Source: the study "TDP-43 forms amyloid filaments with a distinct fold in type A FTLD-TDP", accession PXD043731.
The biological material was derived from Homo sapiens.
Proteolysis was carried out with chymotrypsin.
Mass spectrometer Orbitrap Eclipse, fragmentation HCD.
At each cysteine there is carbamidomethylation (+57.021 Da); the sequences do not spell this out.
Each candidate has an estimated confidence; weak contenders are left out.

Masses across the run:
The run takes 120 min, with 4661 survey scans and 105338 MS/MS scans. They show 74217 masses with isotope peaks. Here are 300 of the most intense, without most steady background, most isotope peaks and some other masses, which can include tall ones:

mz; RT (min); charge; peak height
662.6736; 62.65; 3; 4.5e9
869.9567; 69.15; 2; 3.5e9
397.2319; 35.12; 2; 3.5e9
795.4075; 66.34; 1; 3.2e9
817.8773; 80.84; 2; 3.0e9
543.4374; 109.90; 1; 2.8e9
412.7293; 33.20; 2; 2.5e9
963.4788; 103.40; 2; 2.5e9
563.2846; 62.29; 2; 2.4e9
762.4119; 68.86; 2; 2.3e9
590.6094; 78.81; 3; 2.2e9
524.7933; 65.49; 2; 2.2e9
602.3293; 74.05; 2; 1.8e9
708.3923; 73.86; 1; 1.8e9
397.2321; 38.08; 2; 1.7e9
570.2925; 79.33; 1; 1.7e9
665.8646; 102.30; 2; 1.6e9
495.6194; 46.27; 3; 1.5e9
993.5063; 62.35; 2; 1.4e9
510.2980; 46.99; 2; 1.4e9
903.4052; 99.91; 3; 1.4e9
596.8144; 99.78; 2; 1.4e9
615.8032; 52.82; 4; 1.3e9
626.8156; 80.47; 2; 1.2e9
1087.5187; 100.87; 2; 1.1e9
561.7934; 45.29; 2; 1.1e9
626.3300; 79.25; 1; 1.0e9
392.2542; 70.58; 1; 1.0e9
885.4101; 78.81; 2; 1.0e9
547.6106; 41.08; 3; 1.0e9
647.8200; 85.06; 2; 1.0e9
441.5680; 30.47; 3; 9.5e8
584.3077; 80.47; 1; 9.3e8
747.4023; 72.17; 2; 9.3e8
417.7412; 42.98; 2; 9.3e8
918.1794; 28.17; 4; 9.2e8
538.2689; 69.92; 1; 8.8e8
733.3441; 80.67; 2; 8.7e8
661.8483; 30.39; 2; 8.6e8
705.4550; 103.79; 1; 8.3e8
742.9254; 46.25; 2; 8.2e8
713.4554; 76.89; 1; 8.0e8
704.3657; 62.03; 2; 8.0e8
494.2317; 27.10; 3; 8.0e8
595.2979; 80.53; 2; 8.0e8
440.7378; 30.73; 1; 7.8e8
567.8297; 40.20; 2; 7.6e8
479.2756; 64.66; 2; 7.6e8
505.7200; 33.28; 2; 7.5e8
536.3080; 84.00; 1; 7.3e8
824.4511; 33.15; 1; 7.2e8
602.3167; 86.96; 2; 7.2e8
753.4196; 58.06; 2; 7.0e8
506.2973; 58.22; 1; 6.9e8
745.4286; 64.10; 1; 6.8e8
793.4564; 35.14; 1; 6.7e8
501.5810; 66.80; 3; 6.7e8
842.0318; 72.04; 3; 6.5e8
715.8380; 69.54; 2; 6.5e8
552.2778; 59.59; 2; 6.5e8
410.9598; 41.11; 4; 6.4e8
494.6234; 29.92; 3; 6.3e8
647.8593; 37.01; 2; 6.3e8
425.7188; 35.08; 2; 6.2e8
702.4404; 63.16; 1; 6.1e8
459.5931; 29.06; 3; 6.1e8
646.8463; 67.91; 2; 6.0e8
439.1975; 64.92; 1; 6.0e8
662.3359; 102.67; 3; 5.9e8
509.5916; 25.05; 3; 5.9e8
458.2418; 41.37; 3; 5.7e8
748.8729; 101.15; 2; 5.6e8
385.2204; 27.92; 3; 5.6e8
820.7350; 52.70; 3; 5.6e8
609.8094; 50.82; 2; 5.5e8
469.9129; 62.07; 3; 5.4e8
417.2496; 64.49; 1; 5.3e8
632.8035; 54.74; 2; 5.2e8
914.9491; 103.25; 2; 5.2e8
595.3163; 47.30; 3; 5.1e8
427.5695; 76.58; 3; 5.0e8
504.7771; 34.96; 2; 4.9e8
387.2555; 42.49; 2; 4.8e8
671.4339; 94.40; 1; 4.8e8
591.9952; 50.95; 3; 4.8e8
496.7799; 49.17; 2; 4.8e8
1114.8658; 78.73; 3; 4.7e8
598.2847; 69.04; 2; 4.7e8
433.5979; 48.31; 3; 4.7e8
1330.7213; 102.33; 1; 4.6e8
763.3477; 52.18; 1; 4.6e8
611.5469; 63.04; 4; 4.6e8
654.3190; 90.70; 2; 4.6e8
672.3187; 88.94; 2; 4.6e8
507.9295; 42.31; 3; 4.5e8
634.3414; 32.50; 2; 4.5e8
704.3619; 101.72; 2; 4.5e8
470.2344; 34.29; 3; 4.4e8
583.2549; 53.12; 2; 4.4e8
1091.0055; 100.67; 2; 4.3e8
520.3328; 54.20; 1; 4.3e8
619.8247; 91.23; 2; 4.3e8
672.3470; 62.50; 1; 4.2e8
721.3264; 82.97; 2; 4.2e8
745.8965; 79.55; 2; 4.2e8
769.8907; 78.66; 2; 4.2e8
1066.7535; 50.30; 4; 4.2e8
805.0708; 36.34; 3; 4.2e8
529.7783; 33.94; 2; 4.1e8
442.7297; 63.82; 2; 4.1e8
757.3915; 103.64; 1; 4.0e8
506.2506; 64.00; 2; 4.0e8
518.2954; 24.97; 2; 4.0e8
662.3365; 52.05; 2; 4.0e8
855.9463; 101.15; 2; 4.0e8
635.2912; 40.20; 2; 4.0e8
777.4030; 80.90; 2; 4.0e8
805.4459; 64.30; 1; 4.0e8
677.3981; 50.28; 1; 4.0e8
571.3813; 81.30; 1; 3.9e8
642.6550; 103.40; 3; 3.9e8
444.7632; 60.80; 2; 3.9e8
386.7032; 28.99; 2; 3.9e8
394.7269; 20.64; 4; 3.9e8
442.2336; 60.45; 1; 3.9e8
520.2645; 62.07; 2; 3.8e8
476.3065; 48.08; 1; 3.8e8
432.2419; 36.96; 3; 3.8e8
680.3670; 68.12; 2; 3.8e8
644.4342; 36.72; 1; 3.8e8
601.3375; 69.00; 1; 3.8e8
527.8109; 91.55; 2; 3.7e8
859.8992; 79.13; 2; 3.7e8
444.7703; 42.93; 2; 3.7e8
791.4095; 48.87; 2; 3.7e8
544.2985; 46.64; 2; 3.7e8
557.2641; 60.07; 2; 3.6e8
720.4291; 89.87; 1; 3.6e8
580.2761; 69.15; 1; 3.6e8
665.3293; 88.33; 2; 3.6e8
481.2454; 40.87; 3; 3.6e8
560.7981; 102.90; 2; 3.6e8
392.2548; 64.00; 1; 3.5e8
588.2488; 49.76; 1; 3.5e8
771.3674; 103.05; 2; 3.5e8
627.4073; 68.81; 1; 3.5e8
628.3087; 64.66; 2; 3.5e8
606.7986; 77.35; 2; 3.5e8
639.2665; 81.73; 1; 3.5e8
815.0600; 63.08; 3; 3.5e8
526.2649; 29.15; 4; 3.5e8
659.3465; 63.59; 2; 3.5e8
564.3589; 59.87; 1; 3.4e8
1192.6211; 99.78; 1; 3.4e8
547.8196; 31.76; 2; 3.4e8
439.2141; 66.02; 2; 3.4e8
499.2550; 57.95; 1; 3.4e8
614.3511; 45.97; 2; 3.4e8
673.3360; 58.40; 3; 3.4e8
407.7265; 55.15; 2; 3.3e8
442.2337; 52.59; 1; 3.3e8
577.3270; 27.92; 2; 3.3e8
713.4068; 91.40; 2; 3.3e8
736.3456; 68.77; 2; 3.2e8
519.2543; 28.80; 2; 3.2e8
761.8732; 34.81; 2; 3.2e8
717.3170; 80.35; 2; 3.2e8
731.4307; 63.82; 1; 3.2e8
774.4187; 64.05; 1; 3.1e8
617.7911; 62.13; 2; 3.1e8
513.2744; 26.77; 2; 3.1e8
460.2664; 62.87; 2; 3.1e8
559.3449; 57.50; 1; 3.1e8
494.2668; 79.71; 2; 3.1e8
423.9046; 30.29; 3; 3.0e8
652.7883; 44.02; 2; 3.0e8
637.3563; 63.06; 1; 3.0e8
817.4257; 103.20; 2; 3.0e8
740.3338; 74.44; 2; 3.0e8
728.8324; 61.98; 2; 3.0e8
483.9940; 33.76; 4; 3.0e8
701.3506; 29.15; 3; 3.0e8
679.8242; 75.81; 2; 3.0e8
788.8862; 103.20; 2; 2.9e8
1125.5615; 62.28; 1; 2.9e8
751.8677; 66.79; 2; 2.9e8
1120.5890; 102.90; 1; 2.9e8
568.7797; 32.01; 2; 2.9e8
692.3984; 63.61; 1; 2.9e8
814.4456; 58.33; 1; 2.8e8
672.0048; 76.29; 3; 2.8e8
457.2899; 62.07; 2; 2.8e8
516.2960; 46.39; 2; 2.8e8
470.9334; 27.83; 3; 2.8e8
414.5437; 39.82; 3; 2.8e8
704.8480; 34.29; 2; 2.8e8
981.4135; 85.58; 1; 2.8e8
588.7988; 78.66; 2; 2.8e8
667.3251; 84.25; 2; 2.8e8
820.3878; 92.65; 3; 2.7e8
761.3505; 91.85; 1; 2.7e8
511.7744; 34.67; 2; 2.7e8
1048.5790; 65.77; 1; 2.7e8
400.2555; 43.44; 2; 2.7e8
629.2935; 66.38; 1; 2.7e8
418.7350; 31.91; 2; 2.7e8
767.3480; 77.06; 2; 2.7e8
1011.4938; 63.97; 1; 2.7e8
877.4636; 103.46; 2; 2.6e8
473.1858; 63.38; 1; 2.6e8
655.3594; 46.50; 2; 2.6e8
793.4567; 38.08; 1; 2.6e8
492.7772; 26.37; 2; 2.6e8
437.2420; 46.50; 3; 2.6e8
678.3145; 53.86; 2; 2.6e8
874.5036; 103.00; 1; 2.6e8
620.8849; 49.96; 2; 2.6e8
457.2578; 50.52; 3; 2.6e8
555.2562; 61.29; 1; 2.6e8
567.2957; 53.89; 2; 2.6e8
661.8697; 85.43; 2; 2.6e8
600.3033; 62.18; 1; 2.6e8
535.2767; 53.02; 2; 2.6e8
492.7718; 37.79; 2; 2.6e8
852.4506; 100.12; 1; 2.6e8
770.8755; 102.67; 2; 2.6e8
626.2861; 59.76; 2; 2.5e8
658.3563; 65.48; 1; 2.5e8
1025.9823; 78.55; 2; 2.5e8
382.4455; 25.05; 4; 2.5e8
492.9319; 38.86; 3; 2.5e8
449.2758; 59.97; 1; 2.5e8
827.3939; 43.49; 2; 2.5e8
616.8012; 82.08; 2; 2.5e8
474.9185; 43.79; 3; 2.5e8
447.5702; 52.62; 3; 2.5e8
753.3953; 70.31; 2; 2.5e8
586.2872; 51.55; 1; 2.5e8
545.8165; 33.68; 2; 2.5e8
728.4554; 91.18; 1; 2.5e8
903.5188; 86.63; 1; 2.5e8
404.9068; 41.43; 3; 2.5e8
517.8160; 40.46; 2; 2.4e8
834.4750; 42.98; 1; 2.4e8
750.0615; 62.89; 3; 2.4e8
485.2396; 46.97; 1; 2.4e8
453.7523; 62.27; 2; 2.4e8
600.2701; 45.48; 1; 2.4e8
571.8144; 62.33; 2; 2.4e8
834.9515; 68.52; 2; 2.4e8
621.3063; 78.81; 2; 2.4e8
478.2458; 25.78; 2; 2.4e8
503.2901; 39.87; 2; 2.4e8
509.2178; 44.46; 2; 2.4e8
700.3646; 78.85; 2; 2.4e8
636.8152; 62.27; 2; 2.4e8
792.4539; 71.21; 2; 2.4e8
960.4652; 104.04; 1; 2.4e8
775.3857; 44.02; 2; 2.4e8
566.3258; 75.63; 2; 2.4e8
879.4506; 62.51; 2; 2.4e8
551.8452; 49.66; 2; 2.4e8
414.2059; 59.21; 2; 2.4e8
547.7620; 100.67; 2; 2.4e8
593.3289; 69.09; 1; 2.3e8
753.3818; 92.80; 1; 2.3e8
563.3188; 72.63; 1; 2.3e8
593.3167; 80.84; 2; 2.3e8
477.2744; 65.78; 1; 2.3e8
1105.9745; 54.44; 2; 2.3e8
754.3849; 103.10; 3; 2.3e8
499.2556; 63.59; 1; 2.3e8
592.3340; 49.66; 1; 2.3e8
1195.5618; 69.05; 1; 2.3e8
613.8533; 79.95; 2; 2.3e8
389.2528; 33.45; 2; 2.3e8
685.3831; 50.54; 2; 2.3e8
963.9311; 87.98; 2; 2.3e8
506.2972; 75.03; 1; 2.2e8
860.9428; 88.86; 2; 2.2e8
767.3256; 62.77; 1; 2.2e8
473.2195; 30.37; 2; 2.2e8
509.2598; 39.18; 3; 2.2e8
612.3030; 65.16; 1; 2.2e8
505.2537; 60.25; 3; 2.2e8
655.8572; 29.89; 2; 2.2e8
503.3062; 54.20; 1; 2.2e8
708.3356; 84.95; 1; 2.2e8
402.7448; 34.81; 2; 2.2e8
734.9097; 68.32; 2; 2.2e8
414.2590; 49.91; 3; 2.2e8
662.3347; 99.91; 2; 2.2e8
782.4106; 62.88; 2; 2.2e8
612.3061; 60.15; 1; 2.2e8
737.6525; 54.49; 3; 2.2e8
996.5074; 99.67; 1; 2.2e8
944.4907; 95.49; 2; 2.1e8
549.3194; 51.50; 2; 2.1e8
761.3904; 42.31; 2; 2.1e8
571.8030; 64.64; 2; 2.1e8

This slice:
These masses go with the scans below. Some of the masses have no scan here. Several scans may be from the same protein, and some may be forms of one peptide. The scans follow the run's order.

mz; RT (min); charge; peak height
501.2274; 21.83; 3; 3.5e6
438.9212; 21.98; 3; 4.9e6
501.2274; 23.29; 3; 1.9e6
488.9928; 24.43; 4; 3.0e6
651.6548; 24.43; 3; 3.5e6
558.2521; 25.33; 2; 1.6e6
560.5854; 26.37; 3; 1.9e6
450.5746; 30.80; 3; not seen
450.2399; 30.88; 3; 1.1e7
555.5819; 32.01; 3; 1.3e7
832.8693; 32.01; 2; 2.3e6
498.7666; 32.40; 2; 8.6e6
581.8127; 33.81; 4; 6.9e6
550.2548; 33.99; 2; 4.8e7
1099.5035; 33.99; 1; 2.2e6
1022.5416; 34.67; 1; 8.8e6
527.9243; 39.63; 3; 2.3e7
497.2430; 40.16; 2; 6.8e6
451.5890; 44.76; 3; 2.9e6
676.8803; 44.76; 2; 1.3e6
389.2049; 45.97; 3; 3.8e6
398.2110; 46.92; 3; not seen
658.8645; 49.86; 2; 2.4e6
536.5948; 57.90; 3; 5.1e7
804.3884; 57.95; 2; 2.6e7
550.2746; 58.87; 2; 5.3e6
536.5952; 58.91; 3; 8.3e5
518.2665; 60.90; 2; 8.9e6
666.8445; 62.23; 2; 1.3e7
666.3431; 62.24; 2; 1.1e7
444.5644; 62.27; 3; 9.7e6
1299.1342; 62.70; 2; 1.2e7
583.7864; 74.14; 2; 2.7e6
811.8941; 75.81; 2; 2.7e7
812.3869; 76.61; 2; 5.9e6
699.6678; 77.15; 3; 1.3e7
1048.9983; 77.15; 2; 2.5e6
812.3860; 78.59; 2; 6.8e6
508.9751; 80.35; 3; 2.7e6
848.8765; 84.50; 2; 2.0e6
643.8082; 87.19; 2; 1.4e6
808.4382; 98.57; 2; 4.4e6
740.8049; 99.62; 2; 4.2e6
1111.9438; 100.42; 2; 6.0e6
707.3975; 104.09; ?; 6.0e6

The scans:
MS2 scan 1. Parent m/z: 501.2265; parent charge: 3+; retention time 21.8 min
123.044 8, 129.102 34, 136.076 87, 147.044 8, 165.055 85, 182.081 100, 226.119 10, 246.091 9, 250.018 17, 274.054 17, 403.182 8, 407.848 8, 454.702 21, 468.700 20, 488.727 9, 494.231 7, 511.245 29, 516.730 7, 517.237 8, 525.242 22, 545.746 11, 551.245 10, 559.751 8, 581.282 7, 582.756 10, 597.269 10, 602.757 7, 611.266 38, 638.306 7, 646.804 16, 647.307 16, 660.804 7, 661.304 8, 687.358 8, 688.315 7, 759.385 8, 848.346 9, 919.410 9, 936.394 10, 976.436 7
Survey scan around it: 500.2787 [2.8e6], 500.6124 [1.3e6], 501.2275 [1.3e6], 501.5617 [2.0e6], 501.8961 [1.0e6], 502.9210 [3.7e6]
Marked peaks: y1 182.081 | immonium Y 136.076 | b11^2 611.266 | b9^2 525.242 | b8^2 468.700 | b10^2 582.756 | b8 936.394 | b2 246.091 | b12^2 M+1 661.304 | internal-HAGH 403.182 | b9-NH3^2 M+1 517.237 | b12^2 660.804 | b9-NH3^2 516.730 | b11-NH3^2 602.757
Sequences that fit: {"MNKCHAGHLN[+0.9840]GVY": 0.98}

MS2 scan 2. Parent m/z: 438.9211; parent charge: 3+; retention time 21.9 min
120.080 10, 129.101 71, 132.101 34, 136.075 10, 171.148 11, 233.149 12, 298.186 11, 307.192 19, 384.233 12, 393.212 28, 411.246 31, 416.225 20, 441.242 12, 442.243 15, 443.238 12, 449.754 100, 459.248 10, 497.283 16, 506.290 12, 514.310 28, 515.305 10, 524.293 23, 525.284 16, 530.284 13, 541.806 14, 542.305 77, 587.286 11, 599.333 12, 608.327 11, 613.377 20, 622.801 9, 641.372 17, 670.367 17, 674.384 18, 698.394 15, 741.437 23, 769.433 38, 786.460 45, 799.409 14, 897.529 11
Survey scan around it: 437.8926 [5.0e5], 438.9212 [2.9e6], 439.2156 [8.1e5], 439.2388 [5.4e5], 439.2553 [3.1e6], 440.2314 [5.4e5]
Marked peaks: b5 542.305 | b8 769.433 | y1 132.101 | a5 514.310 | a8 741.437 | b5-H2O 524.293 | a6 613.377 | y7 674.384 | b6 641.372 | b10-H2O^2 497.283 | b5-NH3 525.284 | b7 698.394 | b11^2 541.806 | b10^2 506.290 | y12-H2O^2 599.333 | b3 384.233 | internal-QRAS 443.238 | y2 233.149 | b9 897.529
Sequences that fit: {"VQRASVGAKNATL": 0.99}

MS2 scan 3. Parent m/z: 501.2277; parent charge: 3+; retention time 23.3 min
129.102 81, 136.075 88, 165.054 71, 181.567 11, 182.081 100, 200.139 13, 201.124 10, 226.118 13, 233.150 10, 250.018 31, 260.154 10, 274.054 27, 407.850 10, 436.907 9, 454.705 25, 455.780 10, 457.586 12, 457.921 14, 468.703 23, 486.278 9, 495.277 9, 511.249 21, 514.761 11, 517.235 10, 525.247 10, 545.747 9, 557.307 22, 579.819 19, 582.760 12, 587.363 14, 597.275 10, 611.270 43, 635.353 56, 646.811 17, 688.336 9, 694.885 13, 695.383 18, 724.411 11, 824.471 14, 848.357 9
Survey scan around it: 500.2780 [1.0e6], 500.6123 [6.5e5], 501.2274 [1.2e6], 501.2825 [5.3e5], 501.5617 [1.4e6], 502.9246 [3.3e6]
Same precursor as scan 1. Recurring here: scan 1's b8^2, b9^2, b10^2, b11^2 and y1.
Marked peaks: y1 182.081 | immonium Y 136.075 | b11^2 611.270 | b8^2 468.703 | b10^2 582.760 | b9^2 525.247
Sequences that fit: {"MNKCHAGHLN[+0.9840]GVY": 0.85, "other": 0.15}

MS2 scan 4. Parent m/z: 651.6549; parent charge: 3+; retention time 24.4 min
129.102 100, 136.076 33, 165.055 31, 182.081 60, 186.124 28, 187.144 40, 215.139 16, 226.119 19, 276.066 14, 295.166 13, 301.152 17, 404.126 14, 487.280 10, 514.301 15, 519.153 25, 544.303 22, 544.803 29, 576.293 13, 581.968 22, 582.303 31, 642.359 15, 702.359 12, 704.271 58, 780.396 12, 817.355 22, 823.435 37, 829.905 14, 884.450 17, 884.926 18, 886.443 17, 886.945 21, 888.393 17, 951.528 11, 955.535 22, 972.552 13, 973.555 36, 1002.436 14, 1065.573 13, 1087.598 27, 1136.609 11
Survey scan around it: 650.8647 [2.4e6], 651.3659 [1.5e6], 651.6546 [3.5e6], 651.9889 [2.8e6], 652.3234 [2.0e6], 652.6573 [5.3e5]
Marked peaks: y1 182.081 | b6 704.271 | y8 823.435 | immonium Y 136.076 | b2 186.124 | internal-DCQD 519.153 | b7 817.355 | b17^2 M+1 886.945 | b8 888.393 | b17^2 886.443 | b3 301.152 | internal-DCQ 404.126 | b16^2 829.905 | b9 1002.436 | y2 295.166 | y10 1065.573 | y11 1136.609 | y9 951.528
Sequences that fit: {"GKDCQDIANKGAKQSGLY": 0.99}

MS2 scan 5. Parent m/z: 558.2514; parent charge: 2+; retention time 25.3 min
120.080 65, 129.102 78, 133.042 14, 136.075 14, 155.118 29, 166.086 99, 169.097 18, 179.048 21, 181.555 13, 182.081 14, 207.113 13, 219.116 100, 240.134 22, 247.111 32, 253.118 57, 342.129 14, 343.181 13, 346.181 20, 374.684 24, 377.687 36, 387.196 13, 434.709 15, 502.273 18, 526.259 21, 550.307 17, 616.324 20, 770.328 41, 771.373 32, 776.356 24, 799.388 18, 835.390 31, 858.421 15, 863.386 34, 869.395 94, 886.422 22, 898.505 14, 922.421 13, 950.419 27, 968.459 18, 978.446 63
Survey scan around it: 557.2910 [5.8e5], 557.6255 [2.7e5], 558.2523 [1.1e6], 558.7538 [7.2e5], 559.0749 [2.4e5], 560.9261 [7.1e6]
Marked peaks: a2 219.116 | y1 166.086 | y7 869.395 | immonium F 120.080 | y2 253.118 | y6 770.328 | b7 863.386 | b2 247.111 | a7 835.390 | b8 950.419 | b6 776.356 | b8-CH4SO 886.422 | b5 616.324 | b3 346.181 | b7-CH4SO 799.388 | y8 968.459 | immonium C(cam) 133.042 | a8 922.421
Sequences that fit: {"M[+15.9949]VVRNCSSF": 0.99}

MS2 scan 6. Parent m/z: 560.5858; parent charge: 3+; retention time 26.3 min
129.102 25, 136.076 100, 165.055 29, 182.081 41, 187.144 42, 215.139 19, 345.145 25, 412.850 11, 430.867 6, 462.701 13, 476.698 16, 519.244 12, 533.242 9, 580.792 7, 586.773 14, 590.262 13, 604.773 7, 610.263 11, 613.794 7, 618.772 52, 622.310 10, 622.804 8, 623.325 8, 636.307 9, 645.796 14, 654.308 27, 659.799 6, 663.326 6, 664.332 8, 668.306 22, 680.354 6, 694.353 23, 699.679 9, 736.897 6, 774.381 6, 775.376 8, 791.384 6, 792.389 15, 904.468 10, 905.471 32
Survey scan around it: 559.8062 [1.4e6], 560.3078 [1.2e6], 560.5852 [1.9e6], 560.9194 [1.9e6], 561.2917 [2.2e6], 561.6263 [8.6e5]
Marked peaks: immonium Y 136.076 | b11^2 618.772 | y1 182.081 | y2 345.145 | b12^2 668.306 | b8^2 476.698 | b10^2 590.262 | b11-NH3^2 610.263 | b9^2 533.242 | b12-NH3^2 659.799
Sequences that fit: {"M[+15.9949]NKCHAGHLNGVYY": 0.98}

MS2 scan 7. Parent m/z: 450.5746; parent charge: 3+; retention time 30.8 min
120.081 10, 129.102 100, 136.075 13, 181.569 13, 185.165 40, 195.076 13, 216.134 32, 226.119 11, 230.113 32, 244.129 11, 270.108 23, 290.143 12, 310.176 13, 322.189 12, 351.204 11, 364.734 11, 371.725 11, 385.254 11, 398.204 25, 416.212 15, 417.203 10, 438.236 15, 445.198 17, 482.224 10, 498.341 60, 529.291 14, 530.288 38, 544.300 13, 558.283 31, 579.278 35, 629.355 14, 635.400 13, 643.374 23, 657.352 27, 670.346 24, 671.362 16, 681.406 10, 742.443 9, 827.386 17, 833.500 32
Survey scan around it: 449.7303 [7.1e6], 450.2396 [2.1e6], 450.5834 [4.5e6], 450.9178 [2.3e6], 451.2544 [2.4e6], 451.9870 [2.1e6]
Marked peaks: a2 185.165 | y5 579.278 | b5 657.352 | b4 529.291 | a5 629.355 | immonium Y 136.075 | y2 310.176 | y5^2 290.143 | y4 482.224
Sequences that fit: {"VICRQIPGDKY selected as M+1": 0.99}

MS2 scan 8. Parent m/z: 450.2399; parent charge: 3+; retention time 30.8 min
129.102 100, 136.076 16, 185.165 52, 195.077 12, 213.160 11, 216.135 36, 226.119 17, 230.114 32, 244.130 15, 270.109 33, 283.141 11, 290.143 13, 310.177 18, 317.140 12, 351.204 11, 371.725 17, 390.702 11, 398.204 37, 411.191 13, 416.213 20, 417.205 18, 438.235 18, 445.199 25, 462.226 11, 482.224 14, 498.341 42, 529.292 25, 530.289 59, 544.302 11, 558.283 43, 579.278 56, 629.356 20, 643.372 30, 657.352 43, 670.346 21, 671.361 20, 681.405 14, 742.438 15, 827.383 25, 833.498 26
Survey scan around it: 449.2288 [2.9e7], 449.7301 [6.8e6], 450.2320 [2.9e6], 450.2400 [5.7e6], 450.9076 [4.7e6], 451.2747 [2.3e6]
Marked peaks: y5 579.278 | a2 185.165 | internal-ICRQ 558.283 | b5 657.352 | internal-PGDK 398.204 | internal-PGD 270.109 | internal-CRQ 445.199 | b4 529.292 | a5 629.356 | y2 310.177 | immonium Y 136.076 | y4 482.224 | y5^2 290.143 | b2 213.160
Sequences that fit: {"VICRQIPGDKY": 0.99}

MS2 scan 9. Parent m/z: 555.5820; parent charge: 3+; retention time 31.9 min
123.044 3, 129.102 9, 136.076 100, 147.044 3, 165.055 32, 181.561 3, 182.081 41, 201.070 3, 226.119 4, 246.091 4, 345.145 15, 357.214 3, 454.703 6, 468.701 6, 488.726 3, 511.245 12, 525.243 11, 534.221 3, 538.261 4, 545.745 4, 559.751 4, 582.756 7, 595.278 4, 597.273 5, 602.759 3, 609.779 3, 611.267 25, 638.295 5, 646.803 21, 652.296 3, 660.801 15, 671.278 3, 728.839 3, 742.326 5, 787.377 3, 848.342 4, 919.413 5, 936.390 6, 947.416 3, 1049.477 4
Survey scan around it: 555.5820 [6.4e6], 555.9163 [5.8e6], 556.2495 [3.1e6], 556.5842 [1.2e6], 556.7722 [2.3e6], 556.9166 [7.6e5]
Against scan 3, this peptide measures about 163.06 Da heavier. The peaks in common include that scan's b8^2, b9^2, b10^2, b11^2 and y1.
Marked peaks: immonium Y 136.076 | y1 182.081 | b11^2 611.267 | y2 345.145 | b12^2 660.801 | b9^2 525.243 | b10^2 582.756 | b8^2 468.701 | b8 936.390 | b2 246.091 | b9 1049.477 | b11-NH3^2 602.759 | b5 671.278 | b4 534.221
Sequences that fit: {"MNKCHAGHLN[+0.9840]GVYY": 0.99}

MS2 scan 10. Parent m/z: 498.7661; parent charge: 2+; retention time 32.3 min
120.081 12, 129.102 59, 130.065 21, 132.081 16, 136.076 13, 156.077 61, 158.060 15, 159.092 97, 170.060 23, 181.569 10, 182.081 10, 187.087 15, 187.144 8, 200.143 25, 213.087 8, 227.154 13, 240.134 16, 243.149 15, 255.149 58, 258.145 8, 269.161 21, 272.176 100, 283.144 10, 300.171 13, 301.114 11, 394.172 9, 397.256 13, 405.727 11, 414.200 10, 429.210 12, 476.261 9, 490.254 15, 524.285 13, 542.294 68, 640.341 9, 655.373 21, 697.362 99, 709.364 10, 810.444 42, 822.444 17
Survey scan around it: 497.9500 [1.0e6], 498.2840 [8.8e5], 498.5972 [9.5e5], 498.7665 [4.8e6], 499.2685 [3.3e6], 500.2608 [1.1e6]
Marked peaks: a2 272.176 | y6 697.362 | immonium W 159.092 | y1 156.077 | y7 810.444 | y2 269.161 | internal-EK-H2O 240.134 | precursor-NH3^2 490.254 | y3 397.256 | b2 300.171 | internal-GNEK 429.210 | internal-GNE 301.114 | y7^2 405.727 | internal-LGNE 414.200 | y5 640.341 | internal-EK 258.145
Sequences that fit: {"WLGNEKIH": 0.99}

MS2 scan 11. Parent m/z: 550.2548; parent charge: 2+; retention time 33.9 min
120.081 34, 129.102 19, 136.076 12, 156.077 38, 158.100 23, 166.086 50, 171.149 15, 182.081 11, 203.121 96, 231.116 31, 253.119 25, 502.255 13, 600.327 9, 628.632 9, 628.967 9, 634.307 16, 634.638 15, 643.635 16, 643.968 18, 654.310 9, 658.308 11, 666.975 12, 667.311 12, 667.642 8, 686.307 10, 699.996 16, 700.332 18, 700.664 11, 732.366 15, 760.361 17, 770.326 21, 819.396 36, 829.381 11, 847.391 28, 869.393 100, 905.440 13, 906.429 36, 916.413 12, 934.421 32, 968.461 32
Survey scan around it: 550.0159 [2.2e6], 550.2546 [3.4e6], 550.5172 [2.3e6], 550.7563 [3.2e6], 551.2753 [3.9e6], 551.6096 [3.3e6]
Against scan 5, the neutral mass is about 15.99 Da lighter. The peaks in common include scan 5's y1, y2, y6, y7 and y8. Moved by the same mass: scan 5's b2 to 231.116, b5 to 600.327, b6 to 760.361, b7 to 847.391, b8 to 934.421.
Marked peaks: y7 869.393 | a2 203.121 | y1 166.086 | a8 906.429 | a7 819.396 | immonium F 120.081 | b8 934.421 | y8 968.461 | b2 231.116 | b7 847.391 | y2 253.119 | y6 770.326 | b6 760.361 | a6 732.366 | b8-H2O 916.413 | b7-H2O 829.381 | b5 600.327
Sequences that fit: {"MVVRNCSSF": 0.99}

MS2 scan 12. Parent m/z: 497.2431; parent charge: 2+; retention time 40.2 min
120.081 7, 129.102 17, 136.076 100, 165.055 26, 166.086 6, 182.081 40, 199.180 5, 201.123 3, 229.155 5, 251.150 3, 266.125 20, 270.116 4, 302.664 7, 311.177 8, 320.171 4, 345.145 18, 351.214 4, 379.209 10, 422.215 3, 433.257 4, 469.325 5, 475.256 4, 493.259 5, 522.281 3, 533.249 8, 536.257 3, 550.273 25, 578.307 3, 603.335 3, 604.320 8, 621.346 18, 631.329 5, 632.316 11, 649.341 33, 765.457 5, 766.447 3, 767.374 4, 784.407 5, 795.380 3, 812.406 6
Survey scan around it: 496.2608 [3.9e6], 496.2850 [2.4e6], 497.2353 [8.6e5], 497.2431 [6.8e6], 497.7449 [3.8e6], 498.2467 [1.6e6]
Marked peaks: immonium Y 136.076 | y1 182.081 | b7 649.341 | b6 550.273 | b3 266.125 | y2 345.145 | a7 621.346 | b7-NH3 632.316 | b4 379.209 | b6-NH3 533.249 | b8 812.406 | a8 784.407 | b7-H2O 631.329 | a4 351.214 | internal-GHLN 422.215 | internal-HL 251.150 | b8-NH3 795.380 | a6 522.281
Sequences that fit: {"AGHLNGVYY": 0.99}

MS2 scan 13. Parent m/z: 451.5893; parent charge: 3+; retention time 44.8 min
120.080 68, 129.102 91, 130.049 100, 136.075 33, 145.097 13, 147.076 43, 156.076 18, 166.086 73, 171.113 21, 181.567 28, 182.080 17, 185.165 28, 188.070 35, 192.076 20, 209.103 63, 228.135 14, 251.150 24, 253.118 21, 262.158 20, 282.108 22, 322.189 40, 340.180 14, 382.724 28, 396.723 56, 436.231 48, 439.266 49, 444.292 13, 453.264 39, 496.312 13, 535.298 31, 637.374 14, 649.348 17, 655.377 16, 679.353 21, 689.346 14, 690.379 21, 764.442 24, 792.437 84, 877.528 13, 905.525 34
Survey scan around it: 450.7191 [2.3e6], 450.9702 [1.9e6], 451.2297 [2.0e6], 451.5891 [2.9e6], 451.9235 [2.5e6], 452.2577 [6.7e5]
Marked peaks: y1-NH3 130.049 | b7 792.437 | b7^2 396.723 | y1 147.076 | b8^2 453.264 | b8 905.525 | a7 764.442 | b2 171.113 | b6 655.377 | b6-H2O 637.374 | a8 877.528
Sequences that fit: {"LGNEKIHLISTQ": 0.90}

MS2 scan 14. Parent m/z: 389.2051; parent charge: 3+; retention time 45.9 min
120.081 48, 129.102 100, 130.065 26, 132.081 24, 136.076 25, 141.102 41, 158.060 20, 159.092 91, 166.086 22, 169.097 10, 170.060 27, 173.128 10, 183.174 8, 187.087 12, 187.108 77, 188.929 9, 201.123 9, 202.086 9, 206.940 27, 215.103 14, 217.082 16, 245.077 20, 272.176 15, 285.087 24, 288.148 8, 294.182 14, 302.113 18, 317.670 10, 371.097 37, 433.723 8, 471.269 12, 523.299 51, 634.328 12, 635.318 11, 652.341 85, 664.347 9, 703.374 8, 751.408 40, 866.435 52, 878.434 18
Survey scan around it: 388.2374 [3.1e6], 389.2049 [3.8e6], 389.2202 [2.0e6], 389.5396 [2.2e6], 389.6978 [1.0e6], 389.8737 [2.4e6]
Marked peaks: immonium W 159.092 | y5 652.341 | y7 866.435 | y4 523.299 | y6 751.408 | immonium Y 136.076 | a2 272.176 | internal-EGRK 471.269 | y5-H2O 634.328 | y5-NH3 635.318 | y5-H2O^2 317.670 | y7^2 433.723
Sequences that fit: {"LWDVEGRKY": 0.98}

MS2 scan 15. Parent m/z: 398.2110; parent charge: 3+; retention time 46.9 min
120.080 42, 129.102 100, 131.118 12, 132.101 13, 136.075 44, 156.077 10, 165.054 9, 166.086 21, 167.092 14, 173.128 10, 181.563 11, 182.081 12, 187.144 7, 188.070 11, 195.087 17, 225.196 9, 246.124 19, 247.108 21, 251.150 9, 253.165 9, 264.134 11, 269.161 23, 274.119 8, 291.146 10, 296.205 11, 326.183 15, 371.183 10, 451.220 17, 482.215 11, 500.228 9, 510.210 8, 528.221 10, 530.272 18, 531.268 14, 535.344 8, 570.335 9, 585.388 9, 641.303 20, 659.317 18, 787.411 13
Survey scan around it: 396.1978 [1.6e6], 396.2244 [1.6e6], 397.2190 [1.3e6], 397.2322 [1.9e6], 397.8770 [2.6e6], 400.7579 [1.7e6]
Marked peaks: immonium Y 136.075 | immonium F 120.080 | y2 269.161 | y6-H2O 641.303 | y5 530.272 | y6 659.317 | y3 326.183 | y7 787.411 | y1 132.101 | y2-H2O 251.150
Sequences that fit: {"IQYKEGFGHL selected as M+1": 0.99}

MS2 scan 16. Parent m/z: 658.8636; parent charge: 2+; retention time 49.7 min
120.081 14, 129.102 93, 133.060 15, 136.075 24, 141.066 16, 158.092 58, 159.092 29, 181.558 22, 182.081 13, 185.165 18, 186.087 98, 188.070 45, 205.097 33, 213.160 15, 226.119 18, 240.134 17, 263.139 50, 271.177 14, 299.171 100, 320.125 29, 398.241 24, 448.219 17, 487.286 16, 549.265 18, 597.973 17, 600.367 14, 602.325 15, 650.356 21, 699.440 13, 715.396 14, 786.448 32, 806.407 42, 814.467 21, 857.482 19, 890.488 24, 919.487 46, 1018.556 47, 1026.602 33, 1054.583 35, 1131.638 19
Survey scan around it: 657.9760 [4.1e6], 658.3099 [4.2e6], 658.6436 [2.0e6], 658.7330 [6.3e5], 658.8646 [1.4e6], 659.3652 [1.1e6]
Marked peaks: b3 299.171 | b2 186.087 | a2 158.092 | y8 1018.556 | y7 919.487 | y6 806.407 | y1 205.097 | immonium W 159.092 | y2 320.125 | b4 398.241 | precursor-NH3^2 650.356 | y9 1131.638 | internal-IV-CO 185.165 | y4 549.265 | y3 448.219 | internal-KETK 487.286 | internal-IV 213.160 | a3 271.177
Sequences that fit: {"NAIVIKETKDW": 0.99}

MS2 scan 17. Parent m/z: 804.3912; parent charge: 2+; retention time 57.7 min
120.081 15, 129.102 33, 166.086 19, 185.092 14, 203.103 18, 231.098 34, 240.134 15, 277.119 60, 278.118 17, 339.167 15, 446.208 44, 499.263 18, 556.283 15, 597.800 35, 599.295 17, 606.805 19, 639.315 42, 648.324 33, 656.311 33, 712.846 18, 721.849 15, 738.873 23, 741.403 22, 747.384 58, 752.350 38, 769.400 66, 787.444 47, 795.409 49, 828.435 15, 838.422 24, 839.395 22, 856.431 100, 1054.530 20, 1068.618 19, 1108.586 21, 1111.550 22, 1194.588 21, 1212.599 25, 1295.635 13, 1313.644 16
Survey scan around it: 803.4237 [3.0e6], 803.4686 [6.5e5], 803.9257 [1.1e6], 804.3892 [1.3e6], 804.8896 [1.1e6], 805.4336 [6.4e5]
Marked peaks: b8 856.431 | b7 769.400 | y2-H2O 277.119 | y7 752.350 | b12-H2O^2 597.800 | internal-TE 231.098 | b13-H2O^2 648.324 | b6 656.311 | b12 1212.599 | b8-H2O 838.422 | b11 1111.550 | a7 741.403 | b12-H2O 1194.588 | b10 1054.530 | b12^2 606.805 | y1 166.086 | internal-TT 203.103 | b14-H2O^2 712.846 | b13 1313.644 | b11^2 556.283 | immonium F 120.081 | b2-H2O 240.134 | b14^2 721.849 | a8 828.435 | internal-SP 185.092 | b13-H2O 1295.635
Sequences that fit: {"KEGFGHLSPTGTTEF": 0.99}

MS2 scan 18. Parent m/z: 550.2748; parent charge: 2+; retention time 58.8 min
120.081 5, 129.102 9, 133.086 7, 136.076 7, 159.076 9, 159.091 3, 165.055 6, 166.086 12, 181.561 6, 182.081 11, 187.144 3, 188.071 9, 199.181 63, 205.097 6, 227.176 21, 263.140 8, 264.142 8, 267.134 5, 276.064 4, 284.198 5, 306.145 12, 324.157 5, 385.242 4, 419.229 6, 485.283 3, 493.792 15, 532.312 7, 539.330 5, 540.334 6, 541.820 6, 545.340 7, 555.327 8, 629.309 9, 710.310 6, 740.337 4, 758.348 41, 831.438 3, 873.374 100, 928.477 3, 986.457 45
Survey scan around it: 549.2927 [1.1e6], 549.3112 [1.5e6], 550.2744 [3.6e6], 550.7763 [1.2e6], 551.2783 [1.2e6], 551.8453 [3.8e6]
Marked peaks: y7 873.374 | a2 199.181 | y8 986.457 | y6 758.348 | b2 227.176 | y1 182.081 | y5 629.309 | immonium Y 136.076 | internal-FG 205.097 | immonium F 120.081 | y6-H2O 740.337 | b7 831.438
Sequences that fit: {"ILDERFGSY": 0.99}

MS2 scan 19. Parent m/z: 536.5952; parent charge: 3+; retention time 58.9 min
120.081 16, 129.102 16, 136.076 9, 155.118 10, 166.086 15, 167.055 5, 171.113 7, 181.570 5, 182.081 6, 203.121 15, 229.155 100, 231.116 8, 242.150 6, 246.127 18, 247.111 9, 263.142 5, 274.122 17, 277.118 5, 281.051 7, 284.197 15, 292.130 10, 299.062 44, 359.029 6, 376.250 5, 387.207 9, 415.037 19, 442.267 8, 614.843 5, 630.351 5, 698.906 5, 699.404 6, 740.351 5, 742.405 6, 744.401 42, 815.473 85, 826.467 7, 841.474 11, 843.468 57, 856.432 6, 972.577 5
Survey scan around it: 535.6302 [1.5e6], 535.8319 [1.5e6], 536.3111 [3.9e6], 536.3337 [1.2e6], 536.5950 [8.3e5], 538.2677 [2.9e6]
Marked peaks: immonium F 120.081 | y1 166.086 | b8 856.432 | y14^2 740.351 | y2-H2O 277.118
Sequences that fit: {"KEGFGHLSPTGTTEF": 0.60, "other": 0.40}

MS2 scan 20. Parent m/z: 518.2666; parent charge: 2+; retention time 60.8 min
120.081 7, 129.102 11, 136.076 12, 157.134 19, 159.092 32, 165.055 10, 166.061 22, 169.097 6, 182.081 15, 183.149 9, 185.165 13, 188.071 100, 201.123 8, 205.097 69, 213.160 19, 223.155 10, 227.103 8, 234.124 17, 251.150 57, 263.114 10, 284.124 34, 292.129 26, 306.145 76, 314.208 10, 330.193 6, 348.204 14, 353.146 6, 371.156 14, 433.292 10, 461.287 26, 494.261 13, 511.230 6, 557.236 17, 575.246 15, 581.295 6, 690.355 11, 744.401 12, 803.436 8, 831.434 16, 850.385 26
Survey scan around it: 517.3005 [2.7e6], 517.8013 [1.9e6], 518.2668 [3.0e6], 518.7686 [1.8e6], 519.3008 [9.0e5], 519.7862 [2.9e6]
Marked peaks: y1 205.097 | b2 251.150 | internal-PAD 284.124 | immonium W 159.092 | y2 292.129 | b4 461.287 | y5-H2O 557.236 | b8 831.434 | y5 575.246 | internal-PADS 371.156 | b3 348.204 | internal-PIPAD 494.261 | b7 744.401 | a4 433.292 | a2 223.155 | a8 803.436 | internal-PIPADS 581.295 | b3-H2O 330.193
Sequences that fit: {"IHPIPADSW": 0.99}

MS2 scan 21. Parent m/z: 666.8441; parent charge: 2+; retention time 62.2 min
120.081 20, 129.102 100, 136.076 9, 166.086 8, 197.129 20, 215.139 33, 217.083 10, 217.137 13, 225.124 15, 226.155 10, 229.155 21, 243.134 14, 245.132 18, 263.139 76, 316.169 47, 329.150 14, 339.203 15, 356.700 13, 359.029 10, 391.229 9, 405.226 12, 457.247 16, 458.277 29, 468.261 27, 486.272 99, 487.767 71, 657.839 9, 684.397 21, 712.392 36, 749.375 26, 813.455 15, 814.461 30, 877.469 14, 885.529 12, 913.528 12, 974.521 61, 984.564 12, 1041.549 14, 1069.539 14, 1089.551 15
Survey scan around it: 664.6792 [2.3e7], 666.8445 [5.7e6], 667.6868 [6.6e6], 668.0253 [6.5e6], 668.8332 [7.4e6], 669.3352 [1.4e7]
Marked peaks: y2 263.139 | y8^2 487.767 | y8 974.521 | internal-PKCRGL 712.392 | a2 215.139 | y6 749.375 | immonium F 120.081 | b2-H2O 225.124 | y9 1089.551 | b2 243.134 | y7 877.469 | b9 1069.539 | a9 1041.549 | y1 166.086
Sequences that fit: {"ELDPKCRGLPF selected as M+1": 0.99}

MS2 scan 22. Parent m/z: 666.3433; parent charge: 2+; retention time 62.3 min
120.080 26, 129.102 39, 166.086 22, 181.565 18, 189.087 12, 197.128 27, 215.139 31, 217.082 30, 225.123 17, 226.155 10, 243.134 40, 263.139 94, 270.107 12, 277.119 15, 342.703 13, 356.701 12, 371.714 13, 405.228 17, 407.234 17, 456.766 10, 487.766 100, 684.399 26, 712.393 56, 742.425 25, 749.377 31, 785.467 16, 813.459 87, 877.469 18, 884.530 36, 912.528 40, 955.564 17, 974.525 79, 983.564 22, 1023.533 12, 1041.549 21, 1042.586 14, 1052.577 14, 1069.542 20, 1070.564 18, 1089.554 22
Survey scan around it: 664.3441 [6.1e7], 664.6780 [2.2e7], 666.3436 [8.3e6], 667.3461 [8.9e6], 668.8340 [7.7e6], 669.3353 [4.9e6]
Marked peaks: y8^2 487.766 | y2 263.139 | y8 974.525 | internal-PKCRGL 712.393 | b2 243.134 | a2 215.139 | y6 749.377 | immonium F 120.080 | y9 1089.554 | y1 166.086 | a9 1041.549 | b9 1069.542 | y7 877.469 | b2-H2O 225.123 | internal-PK 226.155
Sequences that fit: {"ELDPKCRGLPF": 0.99}

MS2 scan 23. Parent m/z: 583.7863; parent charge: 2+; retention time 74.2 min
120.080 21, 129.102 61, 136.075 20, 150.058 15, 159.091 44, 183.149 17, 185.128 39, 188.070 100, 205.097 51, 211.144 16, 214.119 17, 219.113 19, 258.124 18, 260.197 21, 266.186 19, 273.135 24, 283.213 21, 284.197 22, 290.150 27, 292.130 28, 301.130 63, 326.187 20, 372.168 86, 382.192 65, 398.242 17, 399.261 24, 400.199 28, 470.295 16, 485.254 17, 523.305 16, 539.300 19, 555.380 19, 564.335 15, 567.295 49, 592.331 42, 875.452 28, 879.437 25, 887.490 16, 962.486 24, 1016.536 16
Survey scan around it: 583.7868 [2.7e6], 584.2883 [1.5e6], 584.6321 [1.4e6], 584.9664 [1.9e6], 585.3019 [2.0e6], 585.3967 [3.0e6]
Against scan 20, the neutral mass is about 131.04 Da heavier. The peaks in common include that scan's y1 and y2. Moved by the same mass: scan 20's b2 to 382.192 (b3 here), b4 to 592.331 (b5 here), b7 to 875.452 (b8 here), b8 to 962.486 (b9 here).
Marked peaks: b3 382.192 | y1 205.097 | immonium W 159.091 | b5 592.331 | y2 292.130 | b8 875.452 | b9 962.486 | a5 564.335
Sequences that fit: {"MIHPIPADSW": 0.90}

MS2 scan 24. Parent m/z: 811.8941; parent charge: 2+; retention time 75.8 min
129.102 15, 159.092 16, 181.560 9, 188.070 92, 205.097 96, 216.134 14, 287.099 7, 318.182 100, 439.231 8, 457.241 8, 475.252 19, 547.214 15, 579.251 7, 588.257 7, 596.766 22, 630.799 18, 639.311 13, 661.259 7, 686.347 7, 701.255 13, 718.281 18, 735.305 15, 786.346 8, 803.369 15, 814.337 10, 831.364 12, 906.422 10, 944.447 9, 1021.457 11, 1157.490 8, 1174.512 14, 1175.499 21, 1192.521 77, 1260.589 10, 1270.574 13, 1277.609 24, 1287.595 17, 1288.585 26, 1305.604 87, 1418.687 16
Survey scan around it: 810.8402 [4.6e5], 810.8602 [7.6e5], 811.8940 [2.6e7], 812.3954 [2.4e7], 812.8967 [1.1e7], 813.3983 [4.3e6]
Marked peaks: y2 318.182 | y1 205.097 | b13 1305.604 | b12 1192.521 | b13-NH3 1288.585 | a13 1277.609 | b12^2 596.766 | b12-NH3 1175.499 | b5 475.252 | b13-H2O 1287.595 | immonium W 159.092 | b14 1418.687 | internal-PNGYD 547.214 | b12-H2O 1174.512 | b2 216.134 | b10 1021.457 | b9 906.422 | b5-H2O 457.241 | internal-DNG 287.099 | internal-PNGYDN 661.259 | b12-NH3^2 588.257 | b7 686.347
Sequences that fit: {"SKASTPNGYDNGIIW": 0.99}

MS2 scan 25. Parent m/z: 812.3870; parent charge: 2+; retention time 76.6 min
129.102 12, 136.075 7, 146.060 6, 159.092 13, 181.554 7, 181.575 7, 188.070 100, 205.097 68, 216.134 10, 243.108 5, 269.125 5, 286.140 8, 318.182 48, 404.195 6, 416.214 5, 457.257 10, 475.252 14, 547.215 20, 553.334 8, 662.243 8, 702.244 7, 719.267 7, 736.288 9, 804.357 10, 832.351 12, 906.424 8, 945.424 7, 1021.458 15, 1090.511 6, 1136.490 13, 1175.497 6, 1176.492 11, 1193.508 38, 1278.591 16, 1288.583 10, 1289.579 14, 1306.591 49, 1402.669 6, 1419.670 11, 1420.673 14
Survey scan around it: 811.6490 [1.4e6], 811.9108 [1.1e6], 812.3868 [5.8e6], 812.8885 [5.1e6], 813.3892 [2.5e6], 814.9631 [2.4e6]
Against scan 24, this peptide measures about 0.99 Da heavier. The peaks in common include scan 24's b2, b5, b9, b10, y1 and y2. Shifted by that mass: that scan's b12 to 1193.508, b13 to 1306.591, b14 to 1419.670.
Marked peaks: y1 205.097 | b13 1306.591 | y2 318.182 | b12 1193.508 | internal-PNGYD 547.215 | a13 1278.591 | b10 1021.458 | b13-H2O M+1 1289.579 | b5 475.252 | b14 M+1 1420.673 | immonium W 159.092 | b11 1136.490 | b14 1419.670 | b13-H2O 1288.583 | b2 216.134 | internal-STP 286.140 | internal-PNGYDN[+0.9840] 662.243 | b9 906.424 | immonium Y 136.075 | b12-H2O 1175.497 | internal-PNG 269.125
Sequences that fit: {"SKASTPNGYDN[+0.9840]GIIW": 0.98}

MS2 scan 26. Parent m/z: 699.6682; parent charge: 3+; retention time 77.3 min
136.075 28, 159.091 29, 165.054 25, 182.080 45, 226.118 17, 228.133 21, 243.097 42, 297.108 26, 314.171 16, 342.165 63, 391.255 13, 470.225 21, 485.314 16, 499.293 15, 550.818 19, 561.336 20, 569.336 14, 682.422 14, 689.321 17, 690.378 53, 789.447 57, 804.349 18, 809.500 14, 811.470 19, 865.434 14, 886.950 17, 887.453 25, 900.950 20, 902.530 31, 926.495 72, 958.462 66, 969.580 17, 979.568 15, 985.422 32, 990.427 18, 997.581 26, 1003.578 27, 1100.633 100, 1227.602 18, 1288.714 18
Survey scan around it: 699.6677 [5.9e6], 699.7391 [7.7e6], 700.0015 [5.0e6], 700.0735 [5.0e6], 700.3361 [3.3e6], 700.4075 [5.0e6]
Marked peaks: b8 926.495 | b17^2 958.462 | y1 182.080 | y9 985.422 | immonium W 159.091 | immonium Y 136.075 | y2 297.108 | b16^2 900.950 | b7 811.470 | b10 1227.602 | b6 682.422 | b15^2 865.434 | b5 569.336
Sequences that fit: {"ALRVELEDWN[+0.9840]GRTSTADY": 0.95}

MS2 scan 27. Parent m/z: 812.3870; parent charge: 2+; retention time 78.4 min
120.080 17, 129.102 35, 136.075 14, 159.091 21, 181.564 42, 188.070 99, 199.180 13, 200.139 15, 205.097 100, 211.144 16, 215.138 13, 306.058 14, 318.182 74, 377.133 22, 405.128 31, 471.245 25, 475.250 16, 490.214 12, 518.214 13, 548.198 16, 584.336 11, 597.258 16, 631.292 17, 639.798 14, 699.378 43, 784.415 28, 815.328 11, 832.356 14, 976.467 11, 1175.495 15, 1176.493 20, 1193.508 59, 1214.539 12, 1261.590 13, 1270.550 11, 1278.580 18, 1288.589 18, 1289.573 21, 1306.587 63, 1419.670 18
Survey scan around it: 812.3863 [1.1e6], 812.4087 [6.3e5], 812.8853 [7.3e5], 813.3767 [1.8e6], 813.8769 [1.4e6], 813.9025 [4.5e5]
The same precursor as scan 25, but 2 min later. The peaks in common include scan 25's b5, b12, b13, b14, y1 and y2.
Marked peaks: y1 205.097 | y2 318.182 | b13 1306.587 | b12 1193.508 | b13-NH3 1289.573 | immonium W 159.091 | b12-NH3 1176.493 | b13-H2O 1288.589 | b14 1419.670 | b12^2 597.258 | b5 475.250 | internal-KA 200.139 | b12-H2O 1175.495 | immonium Y 136.075
Sequences that fit: {"SKASTPNGYDN[+0.9840]GIIW": 0.65, "SKASTPN[+0.9840]GYDNGIIW": 0.25, "other": 0.10}

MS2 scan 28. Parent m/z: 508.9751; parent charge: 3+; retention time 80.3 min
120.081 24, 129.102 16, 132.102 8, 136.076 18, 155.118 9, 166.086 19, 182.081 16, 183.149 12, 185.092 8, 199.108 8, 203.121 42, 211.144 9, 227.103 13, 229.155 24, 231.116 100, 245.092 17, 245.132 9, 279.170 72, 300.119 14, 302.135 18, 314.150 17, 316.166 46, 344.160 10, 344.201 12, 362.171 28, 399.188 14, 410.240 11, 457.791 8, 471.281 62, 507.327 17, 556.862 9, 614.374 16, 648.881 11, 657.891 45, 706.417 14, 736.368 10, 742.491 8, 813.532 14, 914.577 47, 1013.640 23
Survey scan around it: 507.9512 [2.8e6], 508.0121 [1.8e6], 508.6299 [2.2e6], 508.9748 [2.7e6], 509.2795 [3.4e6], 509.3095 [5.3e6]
Marked peaks: y14^3 471.281 | y9 914.577 | y13^2 657.891 | y10 1013.640 | internal-SDV 302.135 | y10^2 507.327 | y12^2 614.374 | internal-PSDV 399.188 | internal-PSD 300.119 | y8 813.532 | y14^2 706.417 | a2 183.149 | y13-H2O^2 648.881 | y11^2 556.862 | b2 211.144 | y7 742.491 | y9^2 457.791 | y1 132.102
Sequences that fit: {"LPSDVVTAVRGKGLL": 0.99}

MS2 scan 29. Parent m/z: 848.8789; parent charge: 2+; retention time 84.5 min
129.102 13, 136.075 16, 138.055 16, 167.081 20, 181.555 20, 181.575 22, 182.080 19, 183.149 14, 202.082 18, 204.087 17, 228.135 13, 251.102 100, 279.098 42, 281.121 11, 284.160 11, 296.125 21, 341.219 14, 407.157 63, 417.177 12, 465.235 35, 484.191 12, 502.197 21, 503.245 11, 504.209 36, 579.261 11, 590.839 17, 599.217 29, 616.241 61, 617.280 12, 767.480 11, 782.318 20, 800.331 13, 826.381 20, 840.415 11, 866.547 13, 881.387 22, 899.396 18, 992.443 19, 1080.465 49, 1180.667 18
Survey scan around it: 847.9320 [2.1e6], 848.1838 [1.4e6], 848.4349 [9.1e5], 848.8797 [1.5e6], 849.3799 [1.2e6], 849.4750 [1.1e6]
Marked peaks: a2 251.102 | b3 407.157 | internal-PGMSEN 616.241 | y10 1080.465 | b2 279.098 | b4 504.209 | y4 465.235 | internal-PGMSE 502.197 | y1 182.080 | immonium Y 136.075 | internal-PSV 284.160
Sequences that fit: {"DYQPLPGMSENPSVY": 0.90}

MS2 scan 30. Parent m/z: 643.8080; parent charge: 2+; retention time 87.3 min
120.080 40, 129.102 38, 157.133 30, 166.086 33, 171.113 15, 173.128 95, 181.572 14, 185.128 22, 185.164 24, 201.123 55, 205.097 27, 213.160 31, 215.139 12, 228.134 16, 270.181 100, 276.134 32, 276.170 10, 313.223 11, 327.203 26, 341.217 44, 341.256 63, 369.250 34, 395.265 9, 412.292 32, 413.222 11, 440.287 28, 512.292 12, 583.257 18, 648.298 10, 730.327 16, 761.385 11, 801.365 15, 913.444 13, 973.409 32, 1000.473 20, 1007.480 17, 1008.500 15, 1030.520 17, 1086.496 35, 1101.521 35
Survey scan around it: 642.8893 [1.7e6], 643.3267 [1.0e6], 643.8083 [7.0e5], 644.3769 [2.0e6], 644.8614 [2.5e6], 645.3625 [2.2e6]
Marked peaks: internal-VLG 270.181 | a2 173.128 | b2 201.123 | immonium F 120.080 | y9 1086.496 | y1 166.086 | y8 973.409 | y4 583.257 | y5 730.327 | y6 801.365
Sequences that fit: {"TVLGDAFKECF": 0.99}

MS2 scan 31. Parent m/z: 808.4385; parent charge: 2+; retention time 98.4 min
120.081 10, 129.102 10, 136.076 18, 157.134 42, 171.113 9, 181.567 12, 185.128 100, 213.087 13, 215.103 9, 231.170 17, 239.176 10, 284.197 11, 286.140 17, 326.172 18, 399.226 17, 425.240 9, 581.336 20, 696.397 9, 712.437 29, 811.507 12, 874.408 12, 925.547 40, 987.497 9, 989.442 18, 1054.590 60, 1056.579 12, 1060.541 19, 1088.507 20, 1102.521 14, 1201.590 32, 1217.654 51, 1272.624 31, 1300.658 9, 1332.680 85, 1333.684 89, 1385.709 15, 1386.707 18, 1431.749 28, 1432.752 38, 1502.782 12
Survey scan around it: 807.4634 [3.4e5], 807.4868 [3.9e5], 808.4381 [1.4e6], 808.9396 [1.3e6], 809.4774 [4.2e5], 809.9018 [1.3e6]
Marked peaks: b2 185.128 | y11 M+1 1333.684 | y11 1332.680 | y9 1054.590 | y10 1217.654 | a2 157.134 | y8 925.547 | y12 M+1 1432.752 | b11 1272.624 | y6 712.437 | y12 1431.749 | b9 1060.541 | internal-PDI 326.172 | immonium Y 136.076 | b12 M+1 1386.707 | y2 231.170 | internal-AVD 286.140 | b4 399.226 | b12 1385.709 | internal-PD 213.087 | y13 1502.782 | y7 811.507 | b3 284.197 | internal-AV 171.113 | internal-VD 215.103 | internal-PDIV 425.240
Sequences that fit: {"LAVDYENVRPDIVL": 0.99}

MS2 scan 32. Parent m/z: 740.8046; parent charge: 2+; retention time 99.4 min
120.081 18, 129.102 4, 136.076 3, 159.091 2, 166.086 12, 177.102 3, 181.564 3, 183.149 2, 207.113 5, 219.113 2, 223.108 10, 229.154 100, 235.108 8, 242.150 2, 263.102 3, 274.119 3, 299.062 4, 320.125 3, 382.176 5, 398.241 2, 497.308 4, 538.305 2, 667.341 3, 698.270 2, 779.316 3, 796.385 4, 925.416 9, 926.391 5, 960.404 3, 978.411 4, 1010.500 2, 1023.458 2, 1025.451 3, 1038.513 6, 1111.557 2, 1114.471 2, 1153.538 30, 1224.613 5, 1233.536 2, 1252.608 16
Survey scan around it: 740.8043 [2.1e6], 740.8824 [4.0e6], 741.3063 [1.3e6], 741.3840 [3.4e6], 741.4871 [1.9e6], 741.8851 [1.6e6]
Marked peaks: immonium F 120.081 | y1 166.086 | y2 223.108 | b2 235.108 | b3 382.176 | a2 207.113 | b11-H2O 978.411 | immonium Y 136.076 | y3-H2O 320.125
Sequences that fit: {"AYFAGGDAGDAFDGF": 0.90}
Apparently also in the isolation window: KVFYEEELDVPL, charge 2, m/z 740.88; its peaks: y2 229.154 | b4 538.305 | b5 667.341 | b6 796.385 | b8 1038.513 | b9 1153.538 | b10 1252.608

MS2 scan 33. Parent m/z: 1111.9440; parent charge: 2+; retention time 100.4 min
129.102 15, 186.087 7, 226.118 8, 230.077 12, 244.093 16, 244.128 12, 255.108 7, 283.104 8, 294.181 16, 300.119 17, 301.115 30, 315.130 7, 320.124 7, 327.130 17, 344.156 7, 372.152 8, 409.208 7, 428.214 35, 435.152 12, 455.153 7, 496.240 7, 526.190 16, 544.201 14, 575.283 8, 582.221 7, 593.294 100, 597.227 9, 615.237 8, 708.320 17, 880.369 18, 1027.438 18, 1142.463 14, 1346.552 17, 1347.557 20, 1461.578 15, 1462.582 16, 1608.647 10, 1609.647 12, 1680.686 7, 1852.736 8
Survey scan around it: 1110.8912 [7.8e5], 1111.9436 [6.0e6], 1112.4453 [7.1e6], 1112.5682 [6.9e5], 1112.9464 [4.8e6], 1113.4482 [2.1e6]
Marked peaks: y5 593.294 | internal-PSDK 428.214 | b4 301.115 | y12 M+1 1347.557 | y9 1027.438 | y8 880.369 | internal-DPS 300.119 | y12 1346.552 | y6 708.320 | y13 M+1 1462.582 | internal-GDA 244.093 | b7-H2O 526.190 | y2 294.181 | y13 1461.578 | b7 544.201 | y10 1142.463 | internal-GGD 230.077 | y14 M+1 1609.647 | internal-DK 244.128 | internal-DGFD 435.152 | y14 1608.647 | b8-H2O 597.227 | b5 372.152 | y5-H2O 575.283 | b4-H2O 283.104 | b8 615.237 | y3 409.208 | y4 496.240 | internal-AGDA 315.130 | a5 344.156 | internal-FDG 320.124 | b3 186.087
Sequences that fit: {"AGGDAGDAFDGFDFGDDPSDKF": 0.99}

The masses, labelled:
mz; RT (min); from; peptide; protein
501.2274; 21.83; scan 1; MNKCHAGHLN[+0.9840]GVY; FGG
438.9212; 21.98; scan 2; VQRASVGAKNATL; U2AF2
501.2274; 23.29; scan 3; MNKCHAGHLN[+0.9840]GVY; FGG
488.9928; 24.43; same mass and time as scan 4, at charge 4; GKDCQDIANKGAKQSGLY; FGG
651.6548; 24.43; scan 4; GKDCQDIANKGAKQSGLY; FGG
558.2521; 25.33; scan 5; M[+15.9949]VVRNCSSF; RPL28
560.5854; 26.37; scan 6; M[+15.9949]NKCHAGHLNGVYY; FGG
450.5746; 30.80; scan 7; VICRQIPGDKY selected as M+1; NGEF
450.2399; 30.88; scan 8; VICRQIPGDKY; NGEF
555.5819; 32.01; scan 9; MNKCHAGHLN[+0.9840]GVYY; FGG
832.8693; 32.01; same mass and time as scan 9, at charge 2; MNKCHAGHLN[+0.9840]GVYY; FGG
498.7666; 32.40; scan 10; WLGNEKIH; FGG
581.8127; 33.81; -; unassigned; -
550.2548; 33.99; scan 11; MVVRNCSSF; RPL28
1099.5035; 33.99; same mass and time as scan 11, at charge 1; MVVRNCSSF; RPL28
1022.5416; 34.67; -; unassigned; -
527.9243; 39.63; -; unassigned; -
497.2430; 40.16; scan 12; AGHLNGVYY; FGG
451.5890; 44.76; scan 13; LGNEKIHLISTQ; FGG
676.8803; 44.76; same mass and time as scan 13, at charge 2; LGNEKIHLISTQ; FGG
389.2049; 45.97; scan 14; LWDVEGRKY; OAT
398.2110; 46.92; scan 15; IQYKEGFGHL selected as M+1; FGG
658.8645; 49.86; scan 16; NAIVIKETKDW; OAT
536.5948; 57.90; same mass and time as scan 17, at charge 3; KEGFGHLSPTGTTEF; FGG
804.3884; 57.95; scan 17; KEGFGHLSPTGTTEF; FGG
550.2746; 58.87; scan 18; ILDERFGSY; FGG
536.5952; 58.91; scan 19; KEGFGHLSPTGTTEF (uncertain); FGG, if the peptide is right
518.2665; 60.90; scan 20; IHPIPADSW; NGEF
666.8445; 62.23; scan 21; ELDPKCRGLPF selected as M+1; NGEF
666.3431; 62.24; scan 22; ELDPKCRGLPF; NGEF
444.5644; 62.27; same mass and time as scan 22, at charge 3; ELDPKCRGLPF; NGEF
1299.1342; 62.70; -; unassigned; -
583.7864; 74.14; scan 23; MIHPIPADSW; NGEF
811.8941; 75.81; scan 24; SKASTPNGYDNGIIW; FGG
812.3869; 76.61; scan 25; SKASTPNGYDN[+0.9840]GIIW; FGG
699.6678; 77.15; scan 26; ALRVELEDWN[+0.9840]GRTSTADY; FGG
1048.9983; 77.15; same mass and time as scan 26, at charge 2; ALRVELEDWN[+0.9840]GRTSTADY; FGG
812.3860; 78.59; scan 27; SKASTPNGYDN[+0.9840]GIIW (site uncertain); FGG
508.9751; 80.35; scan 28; LPSDVVTAVRGKGLL; OAT
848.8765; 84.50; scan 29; DYQPLPGMSENPSVY; U2AF2
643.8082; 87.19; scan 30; TVLGDAFKECF; RIGI
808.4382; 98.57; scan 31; LAVDYENVRPDIVL; OAT
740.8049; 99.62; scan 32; AYFAGGDAGDAFDGF; FGG
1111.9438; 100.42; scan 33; AGGDAGDAFDGFDFGDDPSDKF; FGG
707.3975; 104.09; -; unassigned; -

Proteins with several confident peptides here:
- Scans 1, 3, 4, 6, 9, 10, 12, 13, 15, 17, 18, 24, 25, 26, 27, 32 and 33: 13 peptides of Fibrinogen gamma chain (FGG, P02679). These scans cover residues 36-44, 176-193, 235-265, 271-288, 305-329, 362-375 and 381-395 of its 453 residues. Scan 19 may belong here too.
- Scans 2 and 29: 2 peptides of Splicing factor U2AF 65 kDa subunit (U2AF2, P26368). These scans cover residues 231-245 and 332-344 of its 475 residues.
- Scans 7, 8, 20, 21, 22 and 23: 4 peptides of Ephexin-1 (NGEF, Q8N5V2). These scans cover residues 159-168, 395-405 and 527-537 of its 710 residues.
- Scans 14, 16, 28 and 31: 4 peptides of Ornithine aminotransferase, mitochondrial (OAT, P04181). These scans cover residues 70-78, 276-289 and 363-388 of its 439 residues.